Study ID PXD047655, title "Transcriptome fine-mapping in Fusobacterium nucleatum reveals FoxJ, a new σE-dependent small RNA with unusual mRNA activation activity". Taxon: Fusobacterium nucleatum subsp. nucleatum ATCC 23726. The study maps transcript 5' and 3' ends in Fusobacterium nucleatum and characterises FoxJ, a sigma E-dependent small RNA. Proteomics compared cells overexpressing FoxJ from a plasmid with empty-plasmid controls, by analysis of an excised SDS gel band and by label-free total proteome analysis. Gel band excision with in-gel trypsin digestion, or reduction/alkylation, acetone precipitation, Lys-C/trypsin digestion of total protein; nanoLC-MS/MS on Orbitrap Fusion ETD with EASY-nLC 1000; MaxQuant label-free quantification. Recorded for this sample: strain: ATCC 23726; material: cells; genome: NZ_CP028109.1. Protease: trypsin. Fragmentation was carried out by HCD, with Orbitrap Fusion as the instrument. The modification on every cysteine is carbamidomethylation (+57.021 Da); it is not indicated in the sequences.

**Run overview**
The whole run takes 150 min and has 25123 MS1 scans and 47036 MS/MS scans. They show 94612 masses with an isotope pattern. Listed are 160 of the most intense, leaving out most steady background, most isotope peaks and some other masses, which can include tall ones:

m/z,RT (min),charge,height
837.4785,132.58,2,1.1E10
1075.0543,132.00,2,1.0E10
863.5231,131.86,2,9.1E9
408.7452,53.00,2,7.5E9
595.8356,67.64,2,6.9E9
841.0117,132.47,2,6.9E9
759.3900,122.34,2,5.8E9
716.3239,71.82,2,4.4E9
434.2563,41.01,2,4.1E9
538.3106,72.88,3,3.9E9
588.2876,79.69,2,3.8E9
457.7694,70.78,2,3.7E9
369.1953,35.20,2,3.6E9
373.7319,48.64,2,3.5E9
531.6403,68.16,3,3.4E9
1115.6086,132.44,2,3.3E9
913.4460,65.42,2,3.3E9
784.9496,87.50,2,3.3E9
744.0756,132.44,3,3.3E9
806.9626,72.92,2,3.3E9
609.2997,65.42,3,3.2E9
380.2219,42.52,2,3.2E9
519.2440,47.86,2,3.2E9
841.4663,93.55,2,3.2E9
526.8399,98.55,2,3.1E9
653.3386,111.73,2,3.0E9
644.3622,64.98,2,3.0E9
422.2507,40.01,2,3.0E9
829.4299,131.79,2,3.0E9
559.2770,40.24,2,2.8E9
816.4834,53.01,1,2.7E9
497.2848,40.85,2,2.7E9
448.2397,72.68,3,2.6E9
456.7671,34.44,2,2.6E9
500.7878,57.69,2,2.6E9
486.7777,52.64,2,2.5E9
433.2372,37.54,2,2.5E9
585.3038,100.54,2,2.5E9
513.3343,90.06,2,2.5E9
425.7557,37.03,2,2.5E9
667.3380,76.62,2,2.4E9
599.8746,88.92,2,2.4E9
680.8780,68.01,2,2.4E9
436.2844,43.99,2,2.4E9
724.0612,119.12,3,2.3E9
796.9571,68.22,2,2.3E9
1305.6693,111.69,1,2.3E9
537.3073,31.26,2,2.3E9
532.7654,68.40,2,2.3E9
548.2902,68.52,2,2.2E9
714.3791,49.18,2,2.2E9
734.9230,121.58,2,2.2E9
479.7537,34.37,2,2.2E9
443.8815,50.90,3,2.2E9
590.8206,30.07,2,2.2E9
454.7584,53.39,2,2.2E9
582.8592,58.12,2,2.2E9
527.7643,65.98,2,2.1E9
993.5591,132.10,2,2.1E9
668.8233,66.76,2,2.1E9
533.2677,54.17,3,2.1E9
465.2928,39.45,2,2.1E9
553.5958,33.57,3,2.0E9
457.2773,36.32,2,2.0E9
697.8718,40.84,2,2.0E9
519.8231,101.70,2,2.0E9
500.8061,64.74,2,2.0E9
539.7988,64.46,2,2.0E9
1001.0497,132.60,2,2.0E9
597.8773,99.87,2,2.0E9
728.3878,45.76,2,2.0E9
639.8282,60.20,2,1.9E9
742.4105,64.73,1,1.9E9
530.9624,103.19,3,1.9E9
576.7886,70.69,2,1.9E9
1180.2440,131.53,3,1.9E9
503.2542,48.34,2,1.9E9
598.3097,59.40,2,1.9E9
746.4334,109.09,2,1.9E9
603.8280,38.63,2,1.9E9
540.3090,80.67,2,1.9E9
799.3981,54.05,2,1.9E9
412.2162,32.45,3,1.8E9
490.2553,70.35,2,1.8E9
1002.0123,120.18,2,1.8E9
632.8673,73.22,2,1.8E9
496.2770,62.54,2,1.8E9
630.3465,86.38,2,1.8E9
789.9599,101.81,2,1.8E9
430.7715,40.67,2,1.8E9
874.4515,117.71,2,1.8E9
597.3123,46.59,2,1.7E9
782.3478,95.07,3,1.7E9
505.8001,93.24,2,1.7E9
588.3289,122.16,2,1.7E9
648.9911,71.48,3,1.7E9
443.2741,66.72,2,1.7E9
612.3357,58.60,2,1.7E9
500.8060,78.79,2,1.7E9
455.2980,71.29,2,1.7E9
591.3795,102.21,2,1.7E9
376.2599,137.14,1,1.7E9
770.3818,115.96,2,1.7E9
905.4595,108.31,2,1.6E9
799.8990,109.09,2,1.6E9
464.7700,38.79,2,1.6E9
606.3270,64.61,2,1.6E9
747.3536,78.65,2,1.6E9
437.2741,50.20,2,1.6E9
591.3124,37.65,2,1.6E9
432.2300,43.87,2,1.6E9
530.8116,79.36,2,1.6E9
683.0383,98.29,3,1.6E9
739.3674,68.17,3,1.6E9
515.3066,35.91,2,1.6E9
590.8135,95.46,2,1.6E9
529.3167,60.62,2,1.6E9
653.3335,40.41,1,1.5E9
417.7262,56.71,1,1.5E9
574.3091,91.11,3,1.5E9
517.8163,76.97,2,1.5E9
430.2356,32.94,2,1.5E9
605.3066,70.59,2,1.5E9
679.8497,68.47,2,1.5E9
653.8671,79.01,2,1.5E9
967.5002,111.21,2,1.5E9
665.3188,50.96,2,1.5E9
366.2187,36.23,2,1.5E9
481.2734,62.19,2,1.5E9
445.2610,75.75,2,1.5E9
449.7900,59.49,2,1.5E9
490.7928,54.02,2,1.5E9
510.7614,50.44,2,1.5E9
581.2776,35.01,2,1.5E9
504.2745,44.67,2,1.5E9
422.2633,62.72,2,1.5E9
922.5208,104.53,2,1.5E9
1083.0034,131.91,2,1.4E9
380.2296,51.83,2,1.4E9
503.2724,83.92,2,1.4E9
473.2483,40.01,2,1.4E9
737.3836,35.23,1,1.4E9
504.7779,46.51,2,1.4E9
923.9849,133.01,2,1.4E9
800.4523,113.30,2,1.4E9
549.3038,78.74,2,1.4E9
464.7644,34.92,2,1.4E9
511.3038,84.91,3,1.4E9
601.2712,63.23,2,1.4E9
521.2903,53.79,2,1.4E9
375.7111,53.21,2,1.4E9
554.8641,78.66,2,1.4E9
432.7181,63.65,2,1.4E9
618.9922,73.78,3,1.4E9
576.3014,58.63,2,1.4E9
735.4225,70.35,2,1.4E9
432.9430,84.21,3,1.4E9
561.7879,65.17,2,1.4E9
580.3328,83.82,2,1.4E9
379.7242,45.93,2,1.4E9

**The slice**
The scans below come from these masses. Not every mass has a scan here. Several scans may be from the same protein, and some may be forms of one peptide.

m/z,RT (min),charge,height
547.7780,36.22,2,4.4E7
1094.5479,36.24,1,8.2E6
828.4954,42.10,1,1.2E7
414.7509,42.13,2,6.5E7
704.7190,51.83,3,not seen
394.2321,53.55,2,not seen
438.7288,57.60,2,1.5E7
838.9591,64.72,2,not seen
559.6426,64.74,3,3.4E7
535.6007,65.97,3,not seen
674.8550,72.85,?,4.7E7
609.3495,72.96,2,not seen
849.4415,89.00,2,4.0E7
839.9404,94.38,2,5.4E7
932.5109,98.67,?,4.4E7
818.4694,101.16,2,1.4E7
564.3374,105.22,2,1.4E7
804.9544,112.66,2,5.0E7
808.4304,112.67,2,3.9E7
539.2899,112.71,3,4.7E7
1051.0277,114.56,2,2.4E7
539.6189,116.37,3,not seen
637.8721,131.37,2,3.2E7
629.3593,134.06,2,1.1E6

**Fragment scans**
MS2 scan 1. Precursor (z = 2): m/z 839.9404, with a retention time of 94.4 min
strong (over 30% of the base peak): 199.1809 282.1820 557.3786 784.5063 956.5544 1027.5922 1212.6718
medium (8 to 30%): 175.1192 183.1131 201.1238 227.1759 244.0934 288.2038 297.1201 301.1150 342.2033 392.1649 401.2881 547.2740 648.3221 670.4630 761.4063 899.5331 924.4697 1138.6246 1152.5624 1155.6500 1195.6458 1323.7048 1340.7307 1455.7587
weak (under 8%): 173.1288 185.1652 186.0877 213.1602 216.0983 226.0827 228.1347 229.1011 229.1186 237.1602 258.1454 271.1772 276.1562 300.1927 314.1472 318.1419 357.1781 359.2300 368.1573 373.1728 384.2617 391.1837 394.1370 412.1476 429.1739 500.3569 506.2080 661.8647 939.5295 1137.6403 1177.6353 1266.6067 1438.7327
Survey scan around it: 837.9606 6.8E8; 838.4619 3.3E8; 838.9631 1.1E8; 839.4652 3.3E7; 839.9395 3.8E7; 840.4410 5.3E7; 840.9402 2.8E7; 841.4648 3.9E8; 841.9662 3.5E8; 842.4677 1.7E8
Proposed peptide: VTVINPMYITGVDEK
Confidence: 0.99
Source protein: 1-deoxy-D-xylulose-5-phosphate synthase (dxs, D5RBB8)
Assignments: [(173.1288, "a2"), (183.1131, "b2-H2O"), (201.1238, "b2"), (258.1454, "y2-H2O"), (276.1562, "y2"), (282.1820, "b3-H2O"), (300.1927, "b3"), (373.1728, "y3-H2O"), (391.1837, "y3"), (547.2740, "y5"), (648.3221, "y6"), (761.4063, "y7"), (924.4697, "y8"), (1152.5624, "y10"), (1266.6067, "y11")]

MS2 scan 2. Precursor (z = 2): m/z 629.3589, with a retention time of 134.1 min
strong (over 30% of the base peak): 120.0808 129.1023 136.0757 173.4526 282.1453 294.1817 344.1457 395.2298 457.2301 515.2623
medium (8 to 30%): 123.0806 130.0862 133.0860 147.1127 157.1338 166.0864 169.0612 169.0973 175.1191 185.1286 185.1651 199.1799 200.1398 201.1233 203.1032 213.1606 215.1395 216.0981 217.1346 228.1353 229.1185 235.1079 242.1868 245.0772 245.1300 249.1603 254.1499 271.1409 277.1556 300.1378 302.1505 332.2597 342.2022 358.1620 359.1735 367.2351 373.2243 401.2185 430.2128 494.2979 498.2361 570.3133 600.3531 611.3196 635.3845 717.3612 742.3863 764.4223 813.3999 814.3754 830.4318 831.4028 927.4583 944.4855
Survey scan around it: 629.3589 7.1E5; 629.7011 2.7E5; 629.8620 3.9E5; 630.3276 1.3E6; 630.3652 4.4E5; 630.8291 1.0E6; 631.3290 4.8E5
Proposed peptide: AN(-17.03)LIVEDLLKF
Confidence: 0.70
Source protein: 1-deoxy-D-xylulose-5-phosphate synthase (dxs, D5RBB8), if the peptide is right
Assignments: [(120.0808, "immonium F"), (166.0864, "y1"), (169.0612, "b2"), (254.1499, "a3"), (277.1556, "y2-NH3"), (282.1453, "b3"), (294.1817, "y2"), (342.2022, "int IVE"), (344.1457, "int VED"), (358.1620, "int EDL"), (367.2351, "a4"), (395.2298, "b4"), (457.2301, "int IVED"), (494.2979, "b5"), (764.4223, "y6")]

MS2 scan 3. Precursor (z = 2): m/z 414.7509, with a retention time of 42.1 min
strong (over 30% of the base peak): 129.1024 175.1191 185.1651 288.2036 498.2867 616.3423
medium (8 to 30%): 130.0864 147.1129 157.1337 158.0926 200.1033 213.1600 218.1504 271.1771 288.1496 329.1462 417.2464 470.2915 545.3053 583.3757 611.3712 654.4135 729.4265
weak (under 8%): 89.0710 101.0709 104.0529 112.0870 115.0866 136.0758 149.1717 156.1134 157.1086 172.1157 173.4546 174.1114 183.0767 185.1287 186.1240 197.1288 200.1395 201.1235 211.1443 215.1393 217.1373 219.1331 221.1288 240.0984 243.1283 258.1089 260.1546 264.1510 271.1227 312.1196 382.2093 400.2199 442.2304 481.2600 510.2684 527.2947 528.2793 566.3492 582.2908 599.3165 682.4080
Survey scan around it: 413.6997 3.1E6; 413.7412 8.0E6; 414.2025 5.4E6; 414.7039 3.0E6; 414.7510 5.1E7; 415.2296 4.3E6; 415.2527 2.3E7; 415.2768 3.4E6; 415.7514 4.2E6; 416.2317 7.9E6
Proposed peptide: VLAQEIR
Confidence: 0.99
Source protein: 1-deoxy-D-xylulose-5-phosphate synthase (dxs, D5RBB8)
Assignments: [(101.0709, "immonium Q"), (112.0870, "immonium R-NH3"), (157.1086, "y1-H2O"), (157.1337, "int LA-CO"), (158.0926, "y1-NH3"), (175.1191, "y1"), (185.1287, "int LA"), (185.1651, "a2"), (200.1033, "int AQ"), (213.1600, "b2"), (240.0984, "int QE-H2O"), (258.1089, "int QE"), (264.1510, "y4-H2O 2+"), (271.1771, "y2-NH3"), (288.2036, "y2"), (329.1462, "int AQE"), (400.2199, "y3-NH3"), (417.2464, "y3"), (442.2304, "int LAQE"), (527.2947, "y4-H2O"), (528.2793, "y4-NH3"), (545.3053, "y4"), (599.3165, "y5-NH3"), (616.3423, "y5"), (729.4265, "y6")]

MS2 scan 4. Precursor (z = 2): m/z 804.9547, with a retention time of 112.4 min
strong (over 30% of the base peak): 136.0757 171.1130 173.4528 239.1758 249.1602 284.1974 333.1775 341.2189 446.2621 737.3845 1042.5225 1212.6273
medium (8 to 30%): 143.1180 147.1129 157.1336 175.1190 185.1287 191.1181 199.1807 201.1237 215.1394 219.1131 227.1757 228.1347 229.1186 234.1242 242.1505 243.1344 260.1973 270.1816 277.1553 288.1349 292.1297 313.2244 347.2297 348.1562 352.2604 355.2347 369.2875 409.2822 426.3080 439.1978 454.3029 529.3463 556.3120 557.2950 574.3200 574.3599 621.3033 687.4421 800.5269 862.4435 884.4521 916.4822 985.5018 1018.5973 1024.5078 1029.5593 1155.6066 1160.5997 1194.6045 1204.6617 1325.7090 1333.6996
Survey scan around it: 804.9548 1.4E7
Proposed peptide: VAIIGLGTFYQLGEK
Confidence: 0.99
Source protein: 1-deoxy-D-xylulose-5-phosphate synthase (dxs, D5RBB8)
Assignments: [(136.0757, "immonium Y"), (143.1180, "a2"), (147.1129, "y1"), (157.1336, "int AI-CO"), (171.1130, "b2"), (185.1287, "int AI"), (199.1807, "int II-CO"), (227.1757, "int II"), (228.1347, "int GLG"), (242.1505, "int QL"), (284.1974, "b3"), (292.1297, "int YQ"), (333.1775, "y3"), (341.2189, "int IGLG"), (355.2347, "int AIIG"), (426.3080, "a5"), (439.1978, "int FYQ"), (446.2621, "y4"), (454.3029, "b5"), (556.3120, "y5-H2O"), (557.2950, "y5-NH3"), (574.3200, "y5"), (737.3845, "y6"), (884.4521, "y7"), (985.5018, "y8"), (1024.5078, "y9-H2O"), (1042.5225, "y9"), (1155.6066, "y10"), (1212.6273, "y11"), (1325.7090, "y12")]

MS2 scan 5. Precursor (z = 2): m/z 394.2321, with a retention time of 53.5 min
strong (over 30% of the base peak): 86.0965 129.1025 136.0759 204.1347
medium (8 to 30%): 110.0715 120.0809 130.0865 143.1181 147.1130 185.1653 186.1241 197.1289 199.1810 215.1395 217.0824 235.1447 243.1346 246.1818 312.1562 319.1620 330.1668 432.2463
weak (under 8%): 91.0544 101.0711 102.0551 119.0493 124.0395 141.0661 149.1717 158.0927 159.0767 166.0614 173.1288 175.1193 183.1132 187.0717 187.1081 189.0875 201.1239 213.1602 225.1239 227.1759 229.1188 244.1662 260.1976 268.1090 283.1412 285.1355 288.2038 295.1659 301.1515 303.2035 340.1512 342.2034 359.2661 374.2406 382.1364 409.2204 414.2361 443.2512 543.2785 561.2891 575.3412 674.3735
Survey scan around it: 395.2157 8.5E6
Proposed peptide: ILELDGK
Confidence: 0.70
Runners-up: IIEIDGK, 0.30
The sequence fits with Ile and with Leu.
Source protein: Putative zinc metalloprotease FN1322 (FN1322, P58819)
Assignments under the best match: [(86.0965, "immonium L/I"), (102.0551, "immonium E"), (129.1025, "y1-H2O"), (130.0865, "y1-NH3"), (147.1130, "y1"), (186.1241, "y2-H2O"), (187.1081, "y2-NH3"), (199.1810, "a2"), (201.1239, "int LD-CO"), (204.1347, "y2"), (215.1395, "int LE-CO"), (225.1239, "int LE-H2O"), (227.1759, "b2"), (229.1188, "int LD"), (243.1346, "int LE"), (301.1515, "y3-H2O"), (319.1620, "y3"), (414.2361, "y4-H2O"), (432.2463, "y4"), (543.2785, "y5-H2O"), (561.2891, "y5"), (674.3735, "y6")]

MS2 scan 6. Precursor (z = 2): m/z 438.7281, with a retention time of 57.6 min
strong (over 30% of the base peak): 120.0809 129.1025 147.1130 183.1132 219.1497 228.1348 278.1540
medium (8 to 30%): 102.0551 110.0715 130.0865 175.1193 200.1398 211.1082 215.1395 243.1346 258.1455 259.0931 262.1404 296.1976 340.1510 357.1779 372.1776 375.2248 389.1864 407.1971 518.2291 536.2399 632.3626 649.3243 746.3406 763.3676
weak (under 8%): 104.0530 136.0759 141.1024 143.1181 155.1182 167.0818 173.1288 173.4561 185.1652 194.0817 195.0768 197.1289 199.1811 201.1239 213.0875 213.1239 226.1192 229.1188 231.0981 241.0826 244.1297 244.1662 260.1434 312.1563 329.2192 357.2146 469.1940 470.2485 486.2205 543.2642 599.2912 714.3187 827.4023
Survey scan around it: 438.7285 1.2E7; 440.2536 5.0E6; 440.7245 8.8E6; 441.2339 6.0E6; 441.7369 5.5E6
Proposed peptide: LNIEEMK
Confidence: 0.99
Source protein: 1-deoxy-D-xylulose-5-phosphate synthase (dxs, D5RBB8)
Assignments: [(102.0551, "immonium E"), (104.0530, "immonium M"), (129.1025, "y1-H2O"), (130.0865, "y1-NH3"), (147.1130, "y1"), (200.1398, "a2"), (211.1082, "b2-NH3"), (228.1348, "b2"), (260.1434, "y2-H2O"), (278.1540, "y2"), (357.1779, "int NIE"), (389.1864, "y3-H2O"), (407.1971, "y3"), (486.2205, "int NIEE"), (518.2291, "y4-H2O"), (536.2399, "y4"), (649.3243, "y5"), (746.3406, "y6-NH3"), (763.3676, "y6")]
Likely co-fragmented peptide: LEELLDEAHSR [z=3] - y1 175.1193, b2 243.1346, b3 372.1776, y4 470.2485, y5 599.2912, y6 714.3187, y7 827.4023

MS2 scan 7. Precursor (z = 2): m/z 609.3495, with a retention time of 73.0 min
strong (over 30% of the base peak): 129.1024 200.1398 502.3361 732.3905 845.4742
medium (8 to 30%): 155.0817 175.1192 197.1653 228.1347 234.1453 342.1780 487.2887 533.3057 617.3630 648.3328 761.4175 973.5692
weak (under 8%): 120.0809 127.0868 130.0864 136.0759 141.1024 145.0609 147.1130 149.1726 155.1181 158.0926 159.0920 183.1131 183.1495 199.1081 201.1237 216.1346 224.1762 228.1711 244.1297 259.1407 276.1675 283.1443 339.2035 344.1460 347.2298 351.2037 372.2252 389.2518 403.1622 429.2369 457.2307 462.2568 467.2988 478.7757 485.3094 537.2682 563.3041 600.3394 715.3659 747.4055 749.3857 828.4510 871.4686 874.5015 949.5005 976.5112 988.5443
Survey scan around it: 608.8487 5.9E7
Proposed peptide: KINIWTDISK
Confidence: 0.90
Source protein: Putative zinc metalloprotease FN1322 (FN1322, P58819)
Assignments: [(129.1024, "y1-H2O"), (130.0864, "y1-NH3"), (147.1130, "y1"), (159.0920, "immonium W"), (216.1346, "y2-H2O"), (224.1762, "b2-H2O"), (234.1453, "y2"), (339.2035, "b3-NH3"), (347.2298, "y3"), (462.2568, "y4"), (563.3041, "y5"), (600.3394, "precursor-H2O 2+"), (749.3857, "y6"), (871.4686, "b7"), (976.5112, "y8")]
Likely co-fragmented peptide: SGVKLDDILTR [z=2] - b2 145.0609, y1 175.1192, b3 244.1297, y2 276.1675, b4 372.2252, y3 389.2518, b5 485.3094, y4 502.3361, y5 617.3630, b7 715.3659, y6 732.3905, b8 828.4510, y7 845.4742, y8 973.5692

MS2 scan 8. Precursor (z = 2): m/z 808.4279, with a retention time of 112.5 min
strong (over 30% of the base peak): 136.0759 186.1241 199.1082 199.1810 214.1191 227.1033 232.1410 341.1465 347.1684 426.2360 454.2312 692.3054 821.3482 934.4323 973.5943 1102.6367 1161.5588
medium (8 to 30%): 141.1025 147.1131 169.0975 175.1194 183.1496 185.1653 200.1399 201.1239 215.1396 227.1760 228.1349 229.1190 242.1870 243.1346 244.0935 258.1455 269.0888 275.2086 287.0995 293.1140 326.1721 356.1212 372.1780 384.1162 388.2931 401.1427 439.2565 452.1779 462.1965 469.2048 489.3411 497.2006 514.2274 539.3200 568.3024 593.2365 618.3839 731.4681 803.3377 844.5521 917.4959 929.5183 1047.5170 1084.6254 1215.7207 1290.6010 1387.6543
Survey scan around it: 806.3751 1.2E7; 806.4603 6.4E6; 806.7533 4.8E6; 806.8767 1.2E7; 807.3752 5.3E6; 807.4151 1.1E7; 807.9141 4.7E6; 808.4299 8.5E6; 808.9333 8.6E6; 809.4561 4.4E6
Proposed peptide: DGNNLEELIETLKK
Confidence: 0.99
Source protein: 1-deoxy-D-xylulose-5-phosphate synthase (dxs, D5RBB8)
Assignments: [(147.1131, "y1"), (269.0888, "b3-H2O"), (275.2086, "y2"), (287.0995, "b3"), (372.1780, "int LEE"), (384.1162, "b4-NH3"), (388.2931, "y3"), (401.1427, "b4"), (489.3411, "y4"), (497.2006, "b5-NH3"), (514.2274, "b5"), (618.3839, "y5"), (731.4681, "y6"), (844.5521, "y7"), (973.5943, "y8"), (1084.6254, "y9-H2O"), (1102.6367, "y9"), (1215.7207, "y10")]

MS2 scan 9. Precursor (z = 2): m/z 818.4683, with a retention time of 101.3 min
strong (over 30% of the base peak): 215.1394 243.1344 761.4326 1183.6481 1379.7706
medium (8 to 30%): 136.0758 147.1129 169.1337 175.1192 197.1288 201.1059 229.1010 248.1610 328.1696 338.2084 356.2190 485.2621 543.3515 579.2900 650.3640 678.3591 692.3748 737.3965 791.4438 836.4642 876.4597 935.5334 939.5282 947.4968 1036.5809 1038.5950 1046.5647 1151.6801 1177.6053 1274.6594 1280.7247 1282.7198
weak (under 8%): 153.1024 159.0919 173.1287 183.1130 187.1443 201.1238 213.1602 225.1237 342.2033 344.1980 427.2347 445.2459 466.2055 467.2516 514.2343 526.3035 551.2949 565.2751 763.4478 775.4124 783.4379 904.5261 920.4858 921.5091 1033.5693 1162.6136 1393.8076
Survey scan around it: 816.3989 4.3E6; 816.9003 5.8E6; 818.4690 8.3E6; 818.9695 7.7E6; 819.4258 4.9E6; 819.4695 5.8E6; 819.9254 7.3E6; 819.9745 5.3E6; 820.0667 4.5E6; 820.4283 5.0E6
Proposed peptide: GAKPVFTVVSSFIQR
Confidence: 0.99
Source protein: 1-deoxy-D-xylulose-5-phosphate synthase (dxs, D5RBB8)
Assignments: [(175.1192, "y1"), (344.1980, "int PVF"), (445.2459, "int PVFT"), (650.3640, "y5"), (737.3965, "y6"), (783.4379, "b8-NH3"), (836.4642, "y7"), (935.5334, "y8"), (1036.5809, "y9"), (1183.6481, "y10"), (1282.7198, "y11"), (1379.7706, "y12")]
Likely co-fragmented peptide: VTYPMVADPTGFLAR [z=2] - b2 201.1238, y7 761.4326, y8 876.4597, y9 947.4968, y10 1046.5647, y11 1177.6053, y12 1274.6594

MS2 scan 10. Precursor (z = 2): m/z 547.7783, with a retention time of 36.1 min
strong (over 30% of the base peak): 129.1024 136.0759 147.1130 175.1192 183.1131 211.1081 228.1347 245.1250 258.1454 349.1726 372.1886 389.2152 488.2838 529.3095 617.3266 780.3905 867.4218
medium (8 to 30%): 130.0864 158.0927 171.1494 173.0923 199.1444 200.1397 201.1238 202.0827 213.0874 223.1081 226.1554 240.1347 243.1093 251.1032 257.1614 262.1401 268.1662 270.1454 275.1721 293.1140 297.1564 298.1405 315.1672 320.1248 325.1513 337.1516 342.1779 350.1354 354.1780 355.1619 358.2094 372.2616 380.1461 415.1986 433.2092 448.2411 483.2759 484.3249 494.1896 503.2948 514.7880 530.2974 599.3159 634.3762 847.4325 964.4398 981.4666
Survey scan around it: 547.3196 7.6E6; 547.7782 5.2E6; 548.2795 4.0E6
Proposed peptide: LNSYEVNQK
Confidence: 0.99
Source protein: 1-deoxy-D-xylulose-5-phosphate synthase (dxs, D5RBB8)
Assignments: [(129.1024, "y1-H2O"), (130.0864, "y1-NH3"), (136.0759, "immonium Y"), (147.1130, "y1"), (200.1397, "a2"), (202.0827, "int NS"), (211.1081, "b2-NH3"), (223.1081, "int SY-CO"), (228.1347, "b2"), (243.1093, "int NQ"), (251.1032, "int SY"), (257.1614, "y2-H2O"), (258.1454, "y2-NH3"), (275.1721, "y2"), (293.1140, "int YE"), (297.1564, "b3-H2O"), (298.1405, "b3-NH3"), (315.1672, "b3"), (342.1779, "int VNQ"), (372.1886, "y3-NH3"), (380.1461, "int SYE"), (389.2152, "y3"), (488.2838, "y4"), (494.1896, "int NSYE"), (599.3159, "y5-H2O"), (617.3266, "y5"), (780.3905, "y6"), (867.4218, "y7"), (964.4398, "y8-NH3"), (981.4666, "y8")]

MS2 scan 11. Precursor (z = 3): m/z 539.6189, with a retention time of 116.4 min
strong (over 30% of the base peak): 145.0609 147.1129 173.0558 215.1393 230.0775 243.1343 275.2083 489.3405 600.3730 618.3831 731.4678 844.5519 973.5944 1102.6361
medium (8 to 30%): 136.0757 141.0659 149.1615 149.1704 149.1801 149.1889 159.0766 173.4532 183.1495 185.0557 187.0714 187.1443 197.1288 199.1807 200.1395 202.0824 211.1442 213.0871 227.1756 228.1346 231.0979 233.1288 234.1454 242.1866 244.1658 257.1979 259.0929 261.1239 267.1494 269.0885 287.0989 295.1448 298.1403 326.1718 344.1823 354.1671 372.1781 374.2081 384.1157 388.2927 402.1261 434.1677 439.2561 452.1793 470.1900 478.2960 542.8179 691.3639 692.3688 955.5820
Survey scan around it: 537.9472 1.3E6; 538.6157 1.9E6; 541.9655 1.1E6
Against scan 8, this peptide measures about 0.99 Da heavier. The peaks in common include that scan's y2, y3, y4, y5, y6, y7, y8 and y9. Shifted by that mass: that scan's b4 to 402.1261.
Proposed peptide: DGNN(+0.98)LEELIETLKK
Confidence: 0.90
Source protein: 1-deoxy-D-xylulose-5-phosphate synthase (dxs, D5RBB8)
Assignments: [(145.0609, "a2"), (147.1129, "y1"), (173.0558, "b2"), (187.1443, "int TL-CO"), (197.1288, "int TL-H2O"), (199.1807, "int LI-CO"), (202.0824, "int NN(+0.98)-CO"), (213.0871, "int ET-H2O"), (215.1393, "int TL"), (227.1756, "int LI"), (230.0775, "int NN(+0.98)"), (231.0979, "int ET"), (242.1866, "int LK"), (243.1343, "int LE"), (257.1979, "y2-H2O"), (259.0929, "int EE"), (269.0885, "b3-H2O"), (275.2083, "y2"), (287.0989, "b3"), (326.1718, "int IET-H2O"), (344.1823, "int IET"), (354.1671, "int LEE-H2O"), (372.1781, "int LEE"), (384.1157, "b4-H2O"), (388.2927, "y3"), (402.1261, "b4"), (478.2960, "y8-H2O 2+"), (489.3405, "y4"), (542.8179, "y9-H2O 2+"), (600.3730, "y5-H2O"), (618.3831, "y5"), (731.4678, "y6"), (844.5519, "y7"), (955.5820, "y8-H2O"), (973.5944, "y8"), (1102.6361, "y9")]

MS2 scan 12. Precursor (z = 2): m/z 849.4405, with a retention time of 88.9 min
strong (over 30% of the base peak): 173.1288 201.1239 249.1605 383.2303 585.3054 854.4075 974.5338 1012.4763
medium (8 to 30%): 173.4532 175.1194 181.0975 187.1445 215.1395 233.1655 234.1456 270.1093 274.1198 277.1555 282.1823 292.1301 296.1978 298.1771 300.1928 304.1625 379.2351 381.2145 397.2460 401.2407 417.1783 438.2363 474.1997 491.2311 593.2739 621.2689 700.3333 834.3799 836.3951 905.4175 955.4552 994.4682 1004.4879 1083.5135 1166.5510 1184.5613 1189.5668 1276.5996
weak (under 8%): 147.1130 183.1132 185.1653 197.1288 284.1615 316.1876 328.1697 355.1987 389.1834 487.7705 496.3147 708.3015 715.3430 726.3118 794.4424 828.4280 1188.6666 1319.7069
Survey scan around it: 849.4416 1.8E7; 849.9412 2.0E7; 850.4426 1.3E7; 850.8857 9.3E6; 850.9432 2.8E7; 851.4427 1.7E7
Proposed peptide: TVVTITAGTPGDFGFSK
Confidence: 0.99
Source protein: 1-deoxy-D-xylulose-5-phosphate synthase (dxs, D5RBB8)
Assignments: [(147.1130, "y1"), (173.1288, "a2"), (183.1132, "b2-H2O"), (187.1445, "int TI-CO"), (197.1288, "int TI-H2O"), (201.1239, "b2"), (215.1395, "int TI"), (234.1456, "y2"), (270.1093, "int PGD"), (282.1823, "b3-H2O"), (298.1771, "int TIT-H2O"), (300.1928, "b3"), (316.1876, "int TIT"), (381.2145, "y3"), (383.2303, "b4-H2O"), (401.2407, "b4"), (417.1783, "int PGDF"), (438.2363, "y4"), (474.1997, "int PGDFG"), (496.3147, "b5-H2O"), (585.3054, "y5"), (621.2689, "int PGDFGF"), (700.3333, "y6"), (836.3951, "y8-H2O"), (854.4075, "y8"), (955.4552, "y9"), (994.4682, "y10-H2O"), (1012.4763, "y10"), (1083.5135, "y11"), (1166.5510, "y12-H2O"), (1184.5613, "y12")]
Likely co-fragmented peptide: GSFMSGQVAAMVNDER [z=2] - y1 175.1194, b3 292.1301, y2 304.1625, y7 834.3799, y8 905.4175, y9 1004.4879, y11 1189.5668, y12 1276.5996

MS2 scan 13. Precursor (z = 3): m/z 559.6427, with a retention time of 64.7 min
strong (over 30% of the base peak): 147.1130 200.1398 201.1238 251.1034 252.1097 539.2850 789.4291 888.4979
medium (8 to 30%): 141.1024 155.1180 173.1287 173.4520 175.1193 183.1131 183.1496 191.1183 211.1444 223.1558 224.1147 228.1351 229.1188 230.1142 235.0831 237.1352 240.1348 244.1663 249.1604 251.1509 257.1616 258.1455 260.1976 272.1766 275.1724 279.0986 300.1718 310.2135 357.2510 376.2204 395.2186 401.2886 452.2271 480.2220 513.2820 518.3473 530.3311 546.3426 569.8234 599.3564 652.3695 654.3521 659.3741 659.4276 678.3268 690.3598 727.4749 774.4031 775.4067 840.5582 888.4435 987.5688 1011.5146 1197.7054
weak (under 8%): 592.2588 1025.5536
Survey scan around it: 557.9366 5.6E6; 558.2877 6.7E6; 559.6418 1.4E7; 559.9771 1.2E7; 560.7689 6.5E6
Proposed peptide: DINHPIVVHIYTQK
Confidence: 0.99
Source protein: 1-deoxy-D-xylulose-5-phosphate synthase (dxs, D5RBB8)
Assignments: [(147.1130, "y1"), (183.1496, "int PI-CO"), (200.1398, "int IN-CO"), (201.1238, "a2"), (211.1444, "int PI"), (223.1558, "int HI-CO"), (224.1147, "int NH-CO"), (228.1351, "int IN"), (229.1188, "b2"), (230.1142, "int TQ"), (237.1352, "int VH"), (251.1509, "int HI"), (252.1097, "int NH"), (257.1616, "y2-H2O"), (258.1455, "y2-NH3"), (275.1724, "y2"), (310.2135, "int PIV"), (376.2204, "y3"), (395.2186, "b7 2+"), (452.2271, "a4"), (480.2220, "b4"), (513.2820, "b9 2+"), (539.2850, "y4"), (546.3426, "int PIVVH"), (569.8234, "b10 2+"), (599.3564, "y10 2+"), (652.3695, "y5"), (659.3741, "y11-NH3 2+"), (659.4276, "int PIVVHI"), (690.3598, "b6"), (789.4291, "b7"), (888.4979, "b8"), (987.5688, "y8"), (1025.5536, "b9"), (1197.7054, "y10")]

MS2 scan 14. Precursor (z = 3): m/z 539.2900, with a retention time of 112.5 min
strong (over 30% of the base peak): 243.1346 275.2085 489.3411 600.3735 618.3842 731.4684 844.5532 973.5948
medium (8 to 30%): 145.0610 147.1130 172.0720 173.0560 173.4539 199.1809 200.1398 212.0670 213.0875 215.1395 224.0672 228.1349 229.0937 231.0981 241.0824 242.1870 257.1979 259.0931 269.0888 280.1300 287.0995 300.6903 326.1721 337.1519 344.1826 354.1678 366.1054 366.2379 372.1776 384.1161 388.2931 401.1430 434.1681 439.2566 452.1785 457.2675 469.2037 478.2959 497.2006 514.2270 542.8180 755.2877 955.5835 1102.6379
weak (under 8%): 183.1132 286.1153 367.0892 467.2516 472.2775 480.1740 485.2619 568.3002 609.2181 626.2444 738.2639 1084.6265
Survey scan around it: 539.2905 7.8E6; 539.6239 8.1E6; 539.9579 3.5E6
The same neutral mass as scan 8, in a different charge state and at about the same time. Shared peaks include scan 8's y2, y3, y4, y5, y6, y7, y8 and y9.
Proposed peptide: DGNNLEELIETLKK
Confidence: 0.99
Source protein: 1-deoxy-D-xylulose-5-phosphate synthase (dxs, D5RBB8)
Assignments: [(145.0610, "a2"), (147.1130, "y1"), (172.0720, "int GN"), (173.0560, "b2"), (200.1398, "int NL-CO"), (213.0875, "int ET-H2O"), (215.1395, "int TL"), (228.1349, "int NL"), (229.0937, "int NN"), (231.0981, "int ET"), (241.0824, "int EE-H2O"), (242.1870, "int LK"), (243.1346, "int LE"), (257.1979, "y2-H2O"), (259.0931, "int EE"), (269.0888, "b3-H2O"), (275.2085, "y2"), (286.1153, "int GNN"), (287.0995, "b3"), (300.6903, "y5-H2O 2+"), (326.1721, "int IET-H2O"), (344.1826, "int IET"), (354.1678, "int LEE-H2O"), (366.2379, "y6 2+"), (372.1776, "int LEE"), (384.1161, "b4-NH3"), (388.2931, "y3"), (401.1430, "b4"), (457.2675, "int LIET"), (472.2775, "int ETLK"), (478.2959, "y8-H2O 2+"), (485.2619, "int LEEL"), (489.3411, "y4"), (497.2006, "b5-NH3"), (514.2270, "b5"), (542.8180, "y9-H2O 2+"), (600.3735, "y5-H2O"), (618.3842, "y5"), (626.2444, "b6-NH3"), (731.4684, "y6"), (755.2877, "b7-NH3"), (844.5532, "y7"), (955.5835, "y8-H2O"), (973.5948, "y8"), (1084.6265, "y9-H2O"), (1102.6379, "y9")]

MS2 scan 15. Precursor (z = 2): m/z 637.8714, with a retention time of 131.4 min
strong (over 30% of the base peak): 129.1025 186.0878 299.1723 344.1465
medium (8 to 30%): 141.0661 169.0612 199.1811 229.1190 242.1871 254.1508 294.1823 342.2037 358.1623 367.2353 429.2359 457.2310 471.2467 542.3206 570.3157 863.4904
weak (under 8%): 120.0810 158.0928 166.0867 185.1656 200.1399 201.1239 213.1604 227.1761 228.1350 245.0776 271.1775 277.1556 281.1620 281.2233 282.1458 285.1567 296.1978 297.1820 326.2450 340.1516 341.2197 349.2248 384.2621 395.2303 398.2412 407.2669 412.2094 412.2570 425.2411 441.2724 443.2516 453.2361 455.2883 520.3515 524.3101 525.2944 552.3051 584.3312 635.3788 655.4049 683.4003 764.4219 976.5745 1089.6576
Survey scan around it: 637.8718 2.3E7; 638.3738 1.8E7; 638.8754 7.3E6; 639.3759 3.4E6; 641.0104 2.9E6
Proposed peptide: ANLIVEDLLKF
Confidence: 0.99
Source protein: 1-deoxy-D-xylulose-5-phosphate synthase (dxs, D5RBB8)
Assignments: [(120.0810, "immonium F"), (158.0928, "a2"), (166.0867, "y1"), (169.0612, "b2-NH3"), (185.1656, "int IV-CO"), (186.0878, "b2"), (199.1811, "int LI-CO"), (200.1399, "int NL-CO"), (201.1239, "int VE-CO"), (213.1604, "int IV"), (227.1761, "int LI"), (228.1350, "int NL"), (229.1190, "int VE"), (242.1871, "int LK"), (245.0776, "int ED"), (271.1775, "a3"), (277.1556, "y2-NH3"), (281.1620, "b3-H2O"), (282.1458, "b3-NH3"), (294.1823, "y2"), (299.1723, "b3"), (326.2450, "int LIV"), (340.1516, "int EDL-H2O"), (341.2197, "int NLI"), (342.2037, "int IVE"), (344.1465, "int VED"), (358.1623, "int EDL"), (384.2621, "a4"), (395.2303, "b4-NH3"), (407.2669, "y3"), (412.2570, "b4"), (455.2883, "int LIVE"), (457.2310, "int IVED"), (471.2467, "int EDLL"), (520.3515, "y4"), (635.3788, "y5"), (764.4219, "y6"), (863.4904, "y7"), (976.5745, "y8"), (1089.6576, "y9")]

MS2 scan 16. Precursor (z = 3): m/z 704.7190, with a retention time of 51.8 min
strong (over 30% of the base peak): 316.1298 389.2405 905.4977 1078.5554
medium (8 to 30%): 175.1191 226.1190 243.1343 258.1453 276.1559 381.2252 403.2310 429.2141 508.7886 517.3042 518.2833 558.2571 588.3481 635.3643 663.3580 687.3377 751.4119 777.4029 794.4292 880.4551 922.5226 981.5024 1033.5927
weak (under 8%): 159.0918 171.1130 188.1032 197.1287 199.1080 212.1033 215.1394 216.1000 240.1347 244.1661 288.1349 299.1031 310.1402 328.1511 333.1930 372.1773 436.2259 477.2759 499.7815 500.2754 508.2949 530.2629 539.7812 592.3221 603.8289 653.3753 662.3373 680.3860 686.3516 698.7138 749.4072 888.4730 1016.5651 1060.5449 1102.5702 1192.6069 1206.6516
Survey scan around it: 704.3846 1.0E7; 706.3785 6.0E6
Proposed peptide: TVVTITAGTPGDFGFSKKER selected as M+1
Confidence: 0.35
Source protein: 1-deoxy-D-xylulose-5-phosphate synthase (dxs, D5RBB8), if the peptide is right
Assignments: [(175.1191, "y1"), (499.7815, "y8 2+"), (698.7138, "precursor-NH3 3+"), (981.5024, "y8-NH3")]

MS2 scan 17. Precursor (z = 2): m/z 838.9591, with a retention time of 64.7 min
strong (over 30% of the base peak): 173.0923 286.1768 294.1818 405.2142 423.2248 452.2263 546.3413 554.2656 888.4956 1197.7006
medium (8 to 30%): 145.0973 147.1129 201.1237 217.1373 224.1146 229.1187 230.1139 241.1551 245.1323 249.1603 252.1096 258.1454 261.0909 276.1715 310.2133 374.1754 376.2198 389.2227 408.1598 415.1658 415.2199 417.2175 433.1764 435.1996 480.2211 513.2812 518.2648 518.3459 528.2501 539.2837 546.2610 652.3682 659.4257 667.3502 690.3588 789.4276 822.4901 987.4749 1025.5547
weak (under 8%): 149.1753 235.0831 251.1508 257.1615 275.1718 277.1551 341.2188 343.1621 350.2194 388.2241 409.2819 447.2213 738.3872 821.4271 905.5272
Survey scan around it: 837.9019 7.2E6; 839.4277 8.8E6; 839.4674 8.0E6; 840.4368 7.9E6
The same neutral mass as scan 13, in a different charge state and at about the same time. The peaks in common include that scan's b9, b9 2+, y1, y2, y3, y4, y5 and y10.
Proposed peptide: DINHPIVVHIYTQK
Confidence: 0.99
Source protein: 1-deoxy-D-xylulose-5-phosphate synthase (dxs, D5RBB8)
Assignments: [(147.1129, "y1"), (201.1237, "a2"), (229.1187, "b2"), (257.1615, "y2-H2O"), (258.1454, "y2-NH3"), (275.1718, "y2"), (310.2133, "int PIV"), (343.1621, "b3"), (350.2194, "int VHI"), (376.2198, "y3"), (409.2819, "int PIVV"), (452.2263, "a4"), (480.2211, "b4"), (513.2812, "b9 2+"), (539.2837, "y4"), (546.3413, "int PIVVH"), (652.3682, "y5"), (659.4257, "int PIVVHI"), (690.3588, "b6"), (789.4276, "b7"), (888.4956, "b8"), (1025.5547, "b9"), (1197.7006, "y10")]

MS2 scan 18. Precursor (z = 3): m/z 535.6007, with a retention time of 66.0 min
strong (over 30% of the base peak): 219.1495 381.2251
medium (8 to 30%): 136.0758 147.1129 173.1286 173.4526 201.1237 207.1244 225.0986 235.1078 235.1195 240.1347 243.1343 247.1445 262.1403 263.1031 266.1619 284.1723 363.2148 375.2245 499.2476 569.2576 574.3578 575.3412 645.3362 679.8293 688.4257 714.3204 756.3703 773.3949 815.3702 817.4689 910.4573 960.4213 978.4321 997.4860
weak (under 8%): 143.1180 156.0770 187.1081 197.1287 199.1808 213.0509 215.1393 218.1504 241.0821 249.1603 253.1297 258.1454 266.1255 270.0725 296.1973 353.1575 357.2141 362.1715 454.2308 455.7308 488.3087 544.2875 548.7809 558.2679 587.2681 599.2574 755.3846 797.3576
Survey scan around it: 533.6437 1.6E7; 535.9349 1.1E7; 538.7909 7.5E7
Proposed peptide: FVFDVSHQTYPHK
Confidence: 0.99
Source protein: 1-deoxy-D-xylulose-5-phosphate synthase (dxs, D5RBB8)
Assignments: [(136.0758, "immonium Y"), (147.1129, "y1"), (187.1081, "int VS"), (207.1244, "int PH-CO"), (219.1495, "a2"), (225.0986, "int SH"), (235.1078, "int FD-CO"), (235.1195, "int PH"), (247.1445, "b2"), (263.1031, "int FD"), (266.1255, "int HQ"), (266.1619, "y2-H2O"), (284.1723, "y2"), (353.1575, "int SHQ"), (362.1715, "int VFD"), (363.2148, "y3-H2O"), (381.2251, "y3"), (455.7308, "y7 2+"), (499.2476, "y8 2+"), (544.2875, "y4"), (548.7809, "y9 2+"), (645.3362, "y5"), (679.8293, "y11 2+"), (755.3846, "y6-H2O"), (756.3703, "y6-NH3"), (773.3949, "y6"), (910.4573, "y7"), (997.4860, "y8")]

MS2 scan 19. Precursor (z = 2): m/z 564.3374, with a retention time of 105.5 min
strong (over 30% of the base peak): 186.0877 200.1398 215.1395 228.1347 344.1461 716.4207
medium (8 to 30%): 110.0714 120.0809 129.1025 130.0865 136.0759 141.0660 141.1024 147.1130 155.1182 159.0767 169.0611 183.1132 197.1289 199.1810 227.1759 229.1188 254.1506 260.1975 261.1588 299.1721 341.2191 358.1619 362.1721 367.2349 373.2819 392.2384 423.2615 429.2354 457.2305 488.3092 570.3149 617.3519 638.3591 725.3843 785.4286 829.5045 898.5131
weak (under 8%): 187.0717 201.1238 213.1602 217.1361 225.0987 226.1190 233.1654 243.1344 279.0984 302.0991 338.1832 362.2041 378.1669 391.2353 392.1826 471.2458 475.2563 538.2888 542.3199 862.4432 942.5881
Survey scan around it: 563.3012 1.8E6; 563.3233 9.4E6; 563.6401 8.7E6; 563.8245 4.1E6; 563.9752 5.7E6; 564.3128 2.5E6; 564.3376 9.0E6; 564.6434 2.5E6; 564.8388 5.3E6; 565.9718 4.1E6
Relative to scan 15, the neutral mass is about 147.07 Da lighter. Shared peaks include scan 15's b2 and b3. Shifted by that mass: that scan's y2 to 147.1130 (y1 here), y3 to 260.1975 (y2 here), y4 to 373.2819 (y3 here), y5 to 488.3092 (y4 here), y6 to 617.3519 (y5 here).
Proposed peptide: ANLIVEDLLK
Confidence: 0.99
Source protein: 1-deoxy-D-xylulose-5-phosphate synthase (dxs, D5RBB8)
Assignments: [(129.1025, "y1-H2O"), (130.0865, "y1-NH3"), (147.1130, "y1"), (169.0611, "b2-NH3"), (186.0877, "b2"), (260.1975, "y2"), (299.1721, "b3"), (341.2191, "int NLI"), (344.1461, "int VED"), (358.1619, "int EDL"), (373.2819, "y3"), (457.2305, "int IVED"), (471.2458, "int EDLL"), (488.3092, "y4"), (617.3519, "y5"), (716.4207, "y6"), (829.5045, "y7"), (942.5881, "y8")]

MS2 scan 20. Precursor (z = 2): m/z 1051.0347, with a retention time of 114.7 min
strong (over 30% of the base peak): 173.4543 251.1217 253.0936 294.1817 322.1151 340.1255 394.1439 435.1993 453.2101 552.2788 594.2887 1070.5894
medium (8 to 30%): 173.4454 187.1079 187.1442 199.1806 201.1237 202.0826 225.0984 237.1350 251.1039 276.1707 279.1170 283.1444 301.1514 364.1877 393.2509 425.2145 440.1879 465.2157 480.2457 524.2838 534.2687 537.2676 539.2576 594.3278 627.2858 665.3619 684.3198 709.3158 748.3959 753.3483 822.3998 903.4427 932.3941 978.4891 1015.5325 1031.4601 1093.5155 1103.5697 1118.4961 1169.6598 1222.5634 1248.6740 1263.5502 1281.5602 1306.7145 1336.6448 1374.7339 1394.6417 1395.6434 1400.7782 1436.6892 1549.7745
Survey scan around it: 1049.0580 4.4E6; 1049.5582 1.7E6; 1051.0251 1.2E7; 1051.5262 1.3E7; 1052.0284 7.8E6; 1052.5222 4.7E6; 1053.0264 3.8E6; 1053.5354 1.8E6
Proposed peptide: DHSLVITLEDGVLDGGFGEK
Confidence: 0.45
Runners-up: DHSIVITLEDGVLDGGFGEK, 0.45
The sequence fits with Ile and with Leu.
Source protein: 1-deoxy-D-xylulose-5-phosphate synthase (dxs, D5RBB8)
Assignments under the best match: [(201.1237, "int SL"), (225.0984, "a2"), (253.0936, "b2"), (322.1151, "b3-H2O"), (340.1255, "b3"), (425.2145, "a4"), (435.1993, "b4-H2O"), (453.2101, "b4"), (480.2457, "y4"), (524.2838, "a5"), (534.2687, "b5-H2O"), (537.2676, "y5"), (552.2788, "b5"), (594.2887, "y6"), (665.3619, "b6"), (709.3158, "y7"), (748.3959, "b7-H2O"), (822.3998, "y8"), (978.4891, "y10"), (1093.5155, "y11"), (1222.5634, "y12"), (1374.7339, "b13-H2O"), (1436.6892, "y14"), (1549.7745, "y15")]
Likely co-fragmented peptide: MFDVSNTHVSYLISNVFK [z=2] - b2 279.1170, y2 294.1817, y3 393.2509, b3 394.1439, y5 594.3278, b8 932.3941, b9 1031.4601, y9 1070.5894, b10 1118.4961, y10 1169.6598, b11 1281.5602, y11 1306.7145, b12 1394.6417

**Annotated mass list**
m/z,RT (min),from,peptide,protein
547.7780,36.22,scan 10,LNSYEVNQK,dxs
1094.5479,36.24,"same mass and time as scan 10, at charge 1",LNSYEVNQK,dxs
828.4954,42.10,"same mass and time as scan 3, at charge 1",VLAQEIR,dxs
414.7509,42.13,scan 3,VLAQEIR,dxs
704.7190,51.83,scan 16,TVVTITAGTPGDFGFSKKER selected as M+1 (only a guess),"dxs, if the peptide is right"
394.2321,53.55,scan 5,ILELDGK (I or L uncertain),FN1322
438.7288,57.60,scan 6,LNIEEMK,dxs
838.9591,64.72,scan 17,DINHPIVVHIYTQK,dxs
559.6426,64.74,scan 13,DINHPIVVHIYTQK,dxs
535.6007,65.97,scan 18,FVFDVSHQTYPHK,dxs
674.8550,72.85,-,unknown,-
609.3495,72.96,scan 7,KINIWTDISK,FN1322
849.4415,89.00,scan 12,TVVTITAGTPGDFGFSK,dxs
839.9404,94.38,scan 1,VTVINPMYITGVDEK,dxs
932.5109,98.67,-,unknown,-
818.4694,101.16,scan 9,GAKPVFTVVSSFIQR,dxs
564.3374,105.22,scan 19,ANLIVEDLLK,dxs
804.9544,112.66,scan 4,VAIIGLGTFYQLGEK,dxs
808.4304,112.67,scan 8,DGNNLEELIETLKK,dxs
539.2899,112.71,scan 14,DGNNLEELIETLKK,dxs
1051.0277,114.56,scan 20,DHSLVITLEDGVLDGGFGEK (I or L uncertain),dxs
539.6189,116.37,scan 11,DGNN(+0.98)LEELIETLKK,dxs
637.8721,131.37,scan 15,ANLIVEDLLKF,dxs
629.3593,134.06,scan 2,AN(-17.03)LIVEDLLKF (uncertain),"dxs, if the peptide is right"

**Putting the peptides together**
- Scans 1, 3, 4, 6, 8, 9, 10, 11, 12, 13, 14, 15, 17, 18, 19 and 20: 13 peptides of 1-deoxy-D-xylulose-5-phosphate synthase (dxs, D5RBB8). These scans cover residues 15-28, 66-78, 216-229, 232-245, 297-313, 344-358, 455-463, 467-481, 494-508, 516-535 and 573-583 of its 583 residues. Scans 2 and 16 may belong here too.
- Scans 5 and 7: 2 peptides of Putative zinc metalloprotease FN1322 (FN1322, P58819). These scans cover residues 143-159 of its 339 residues.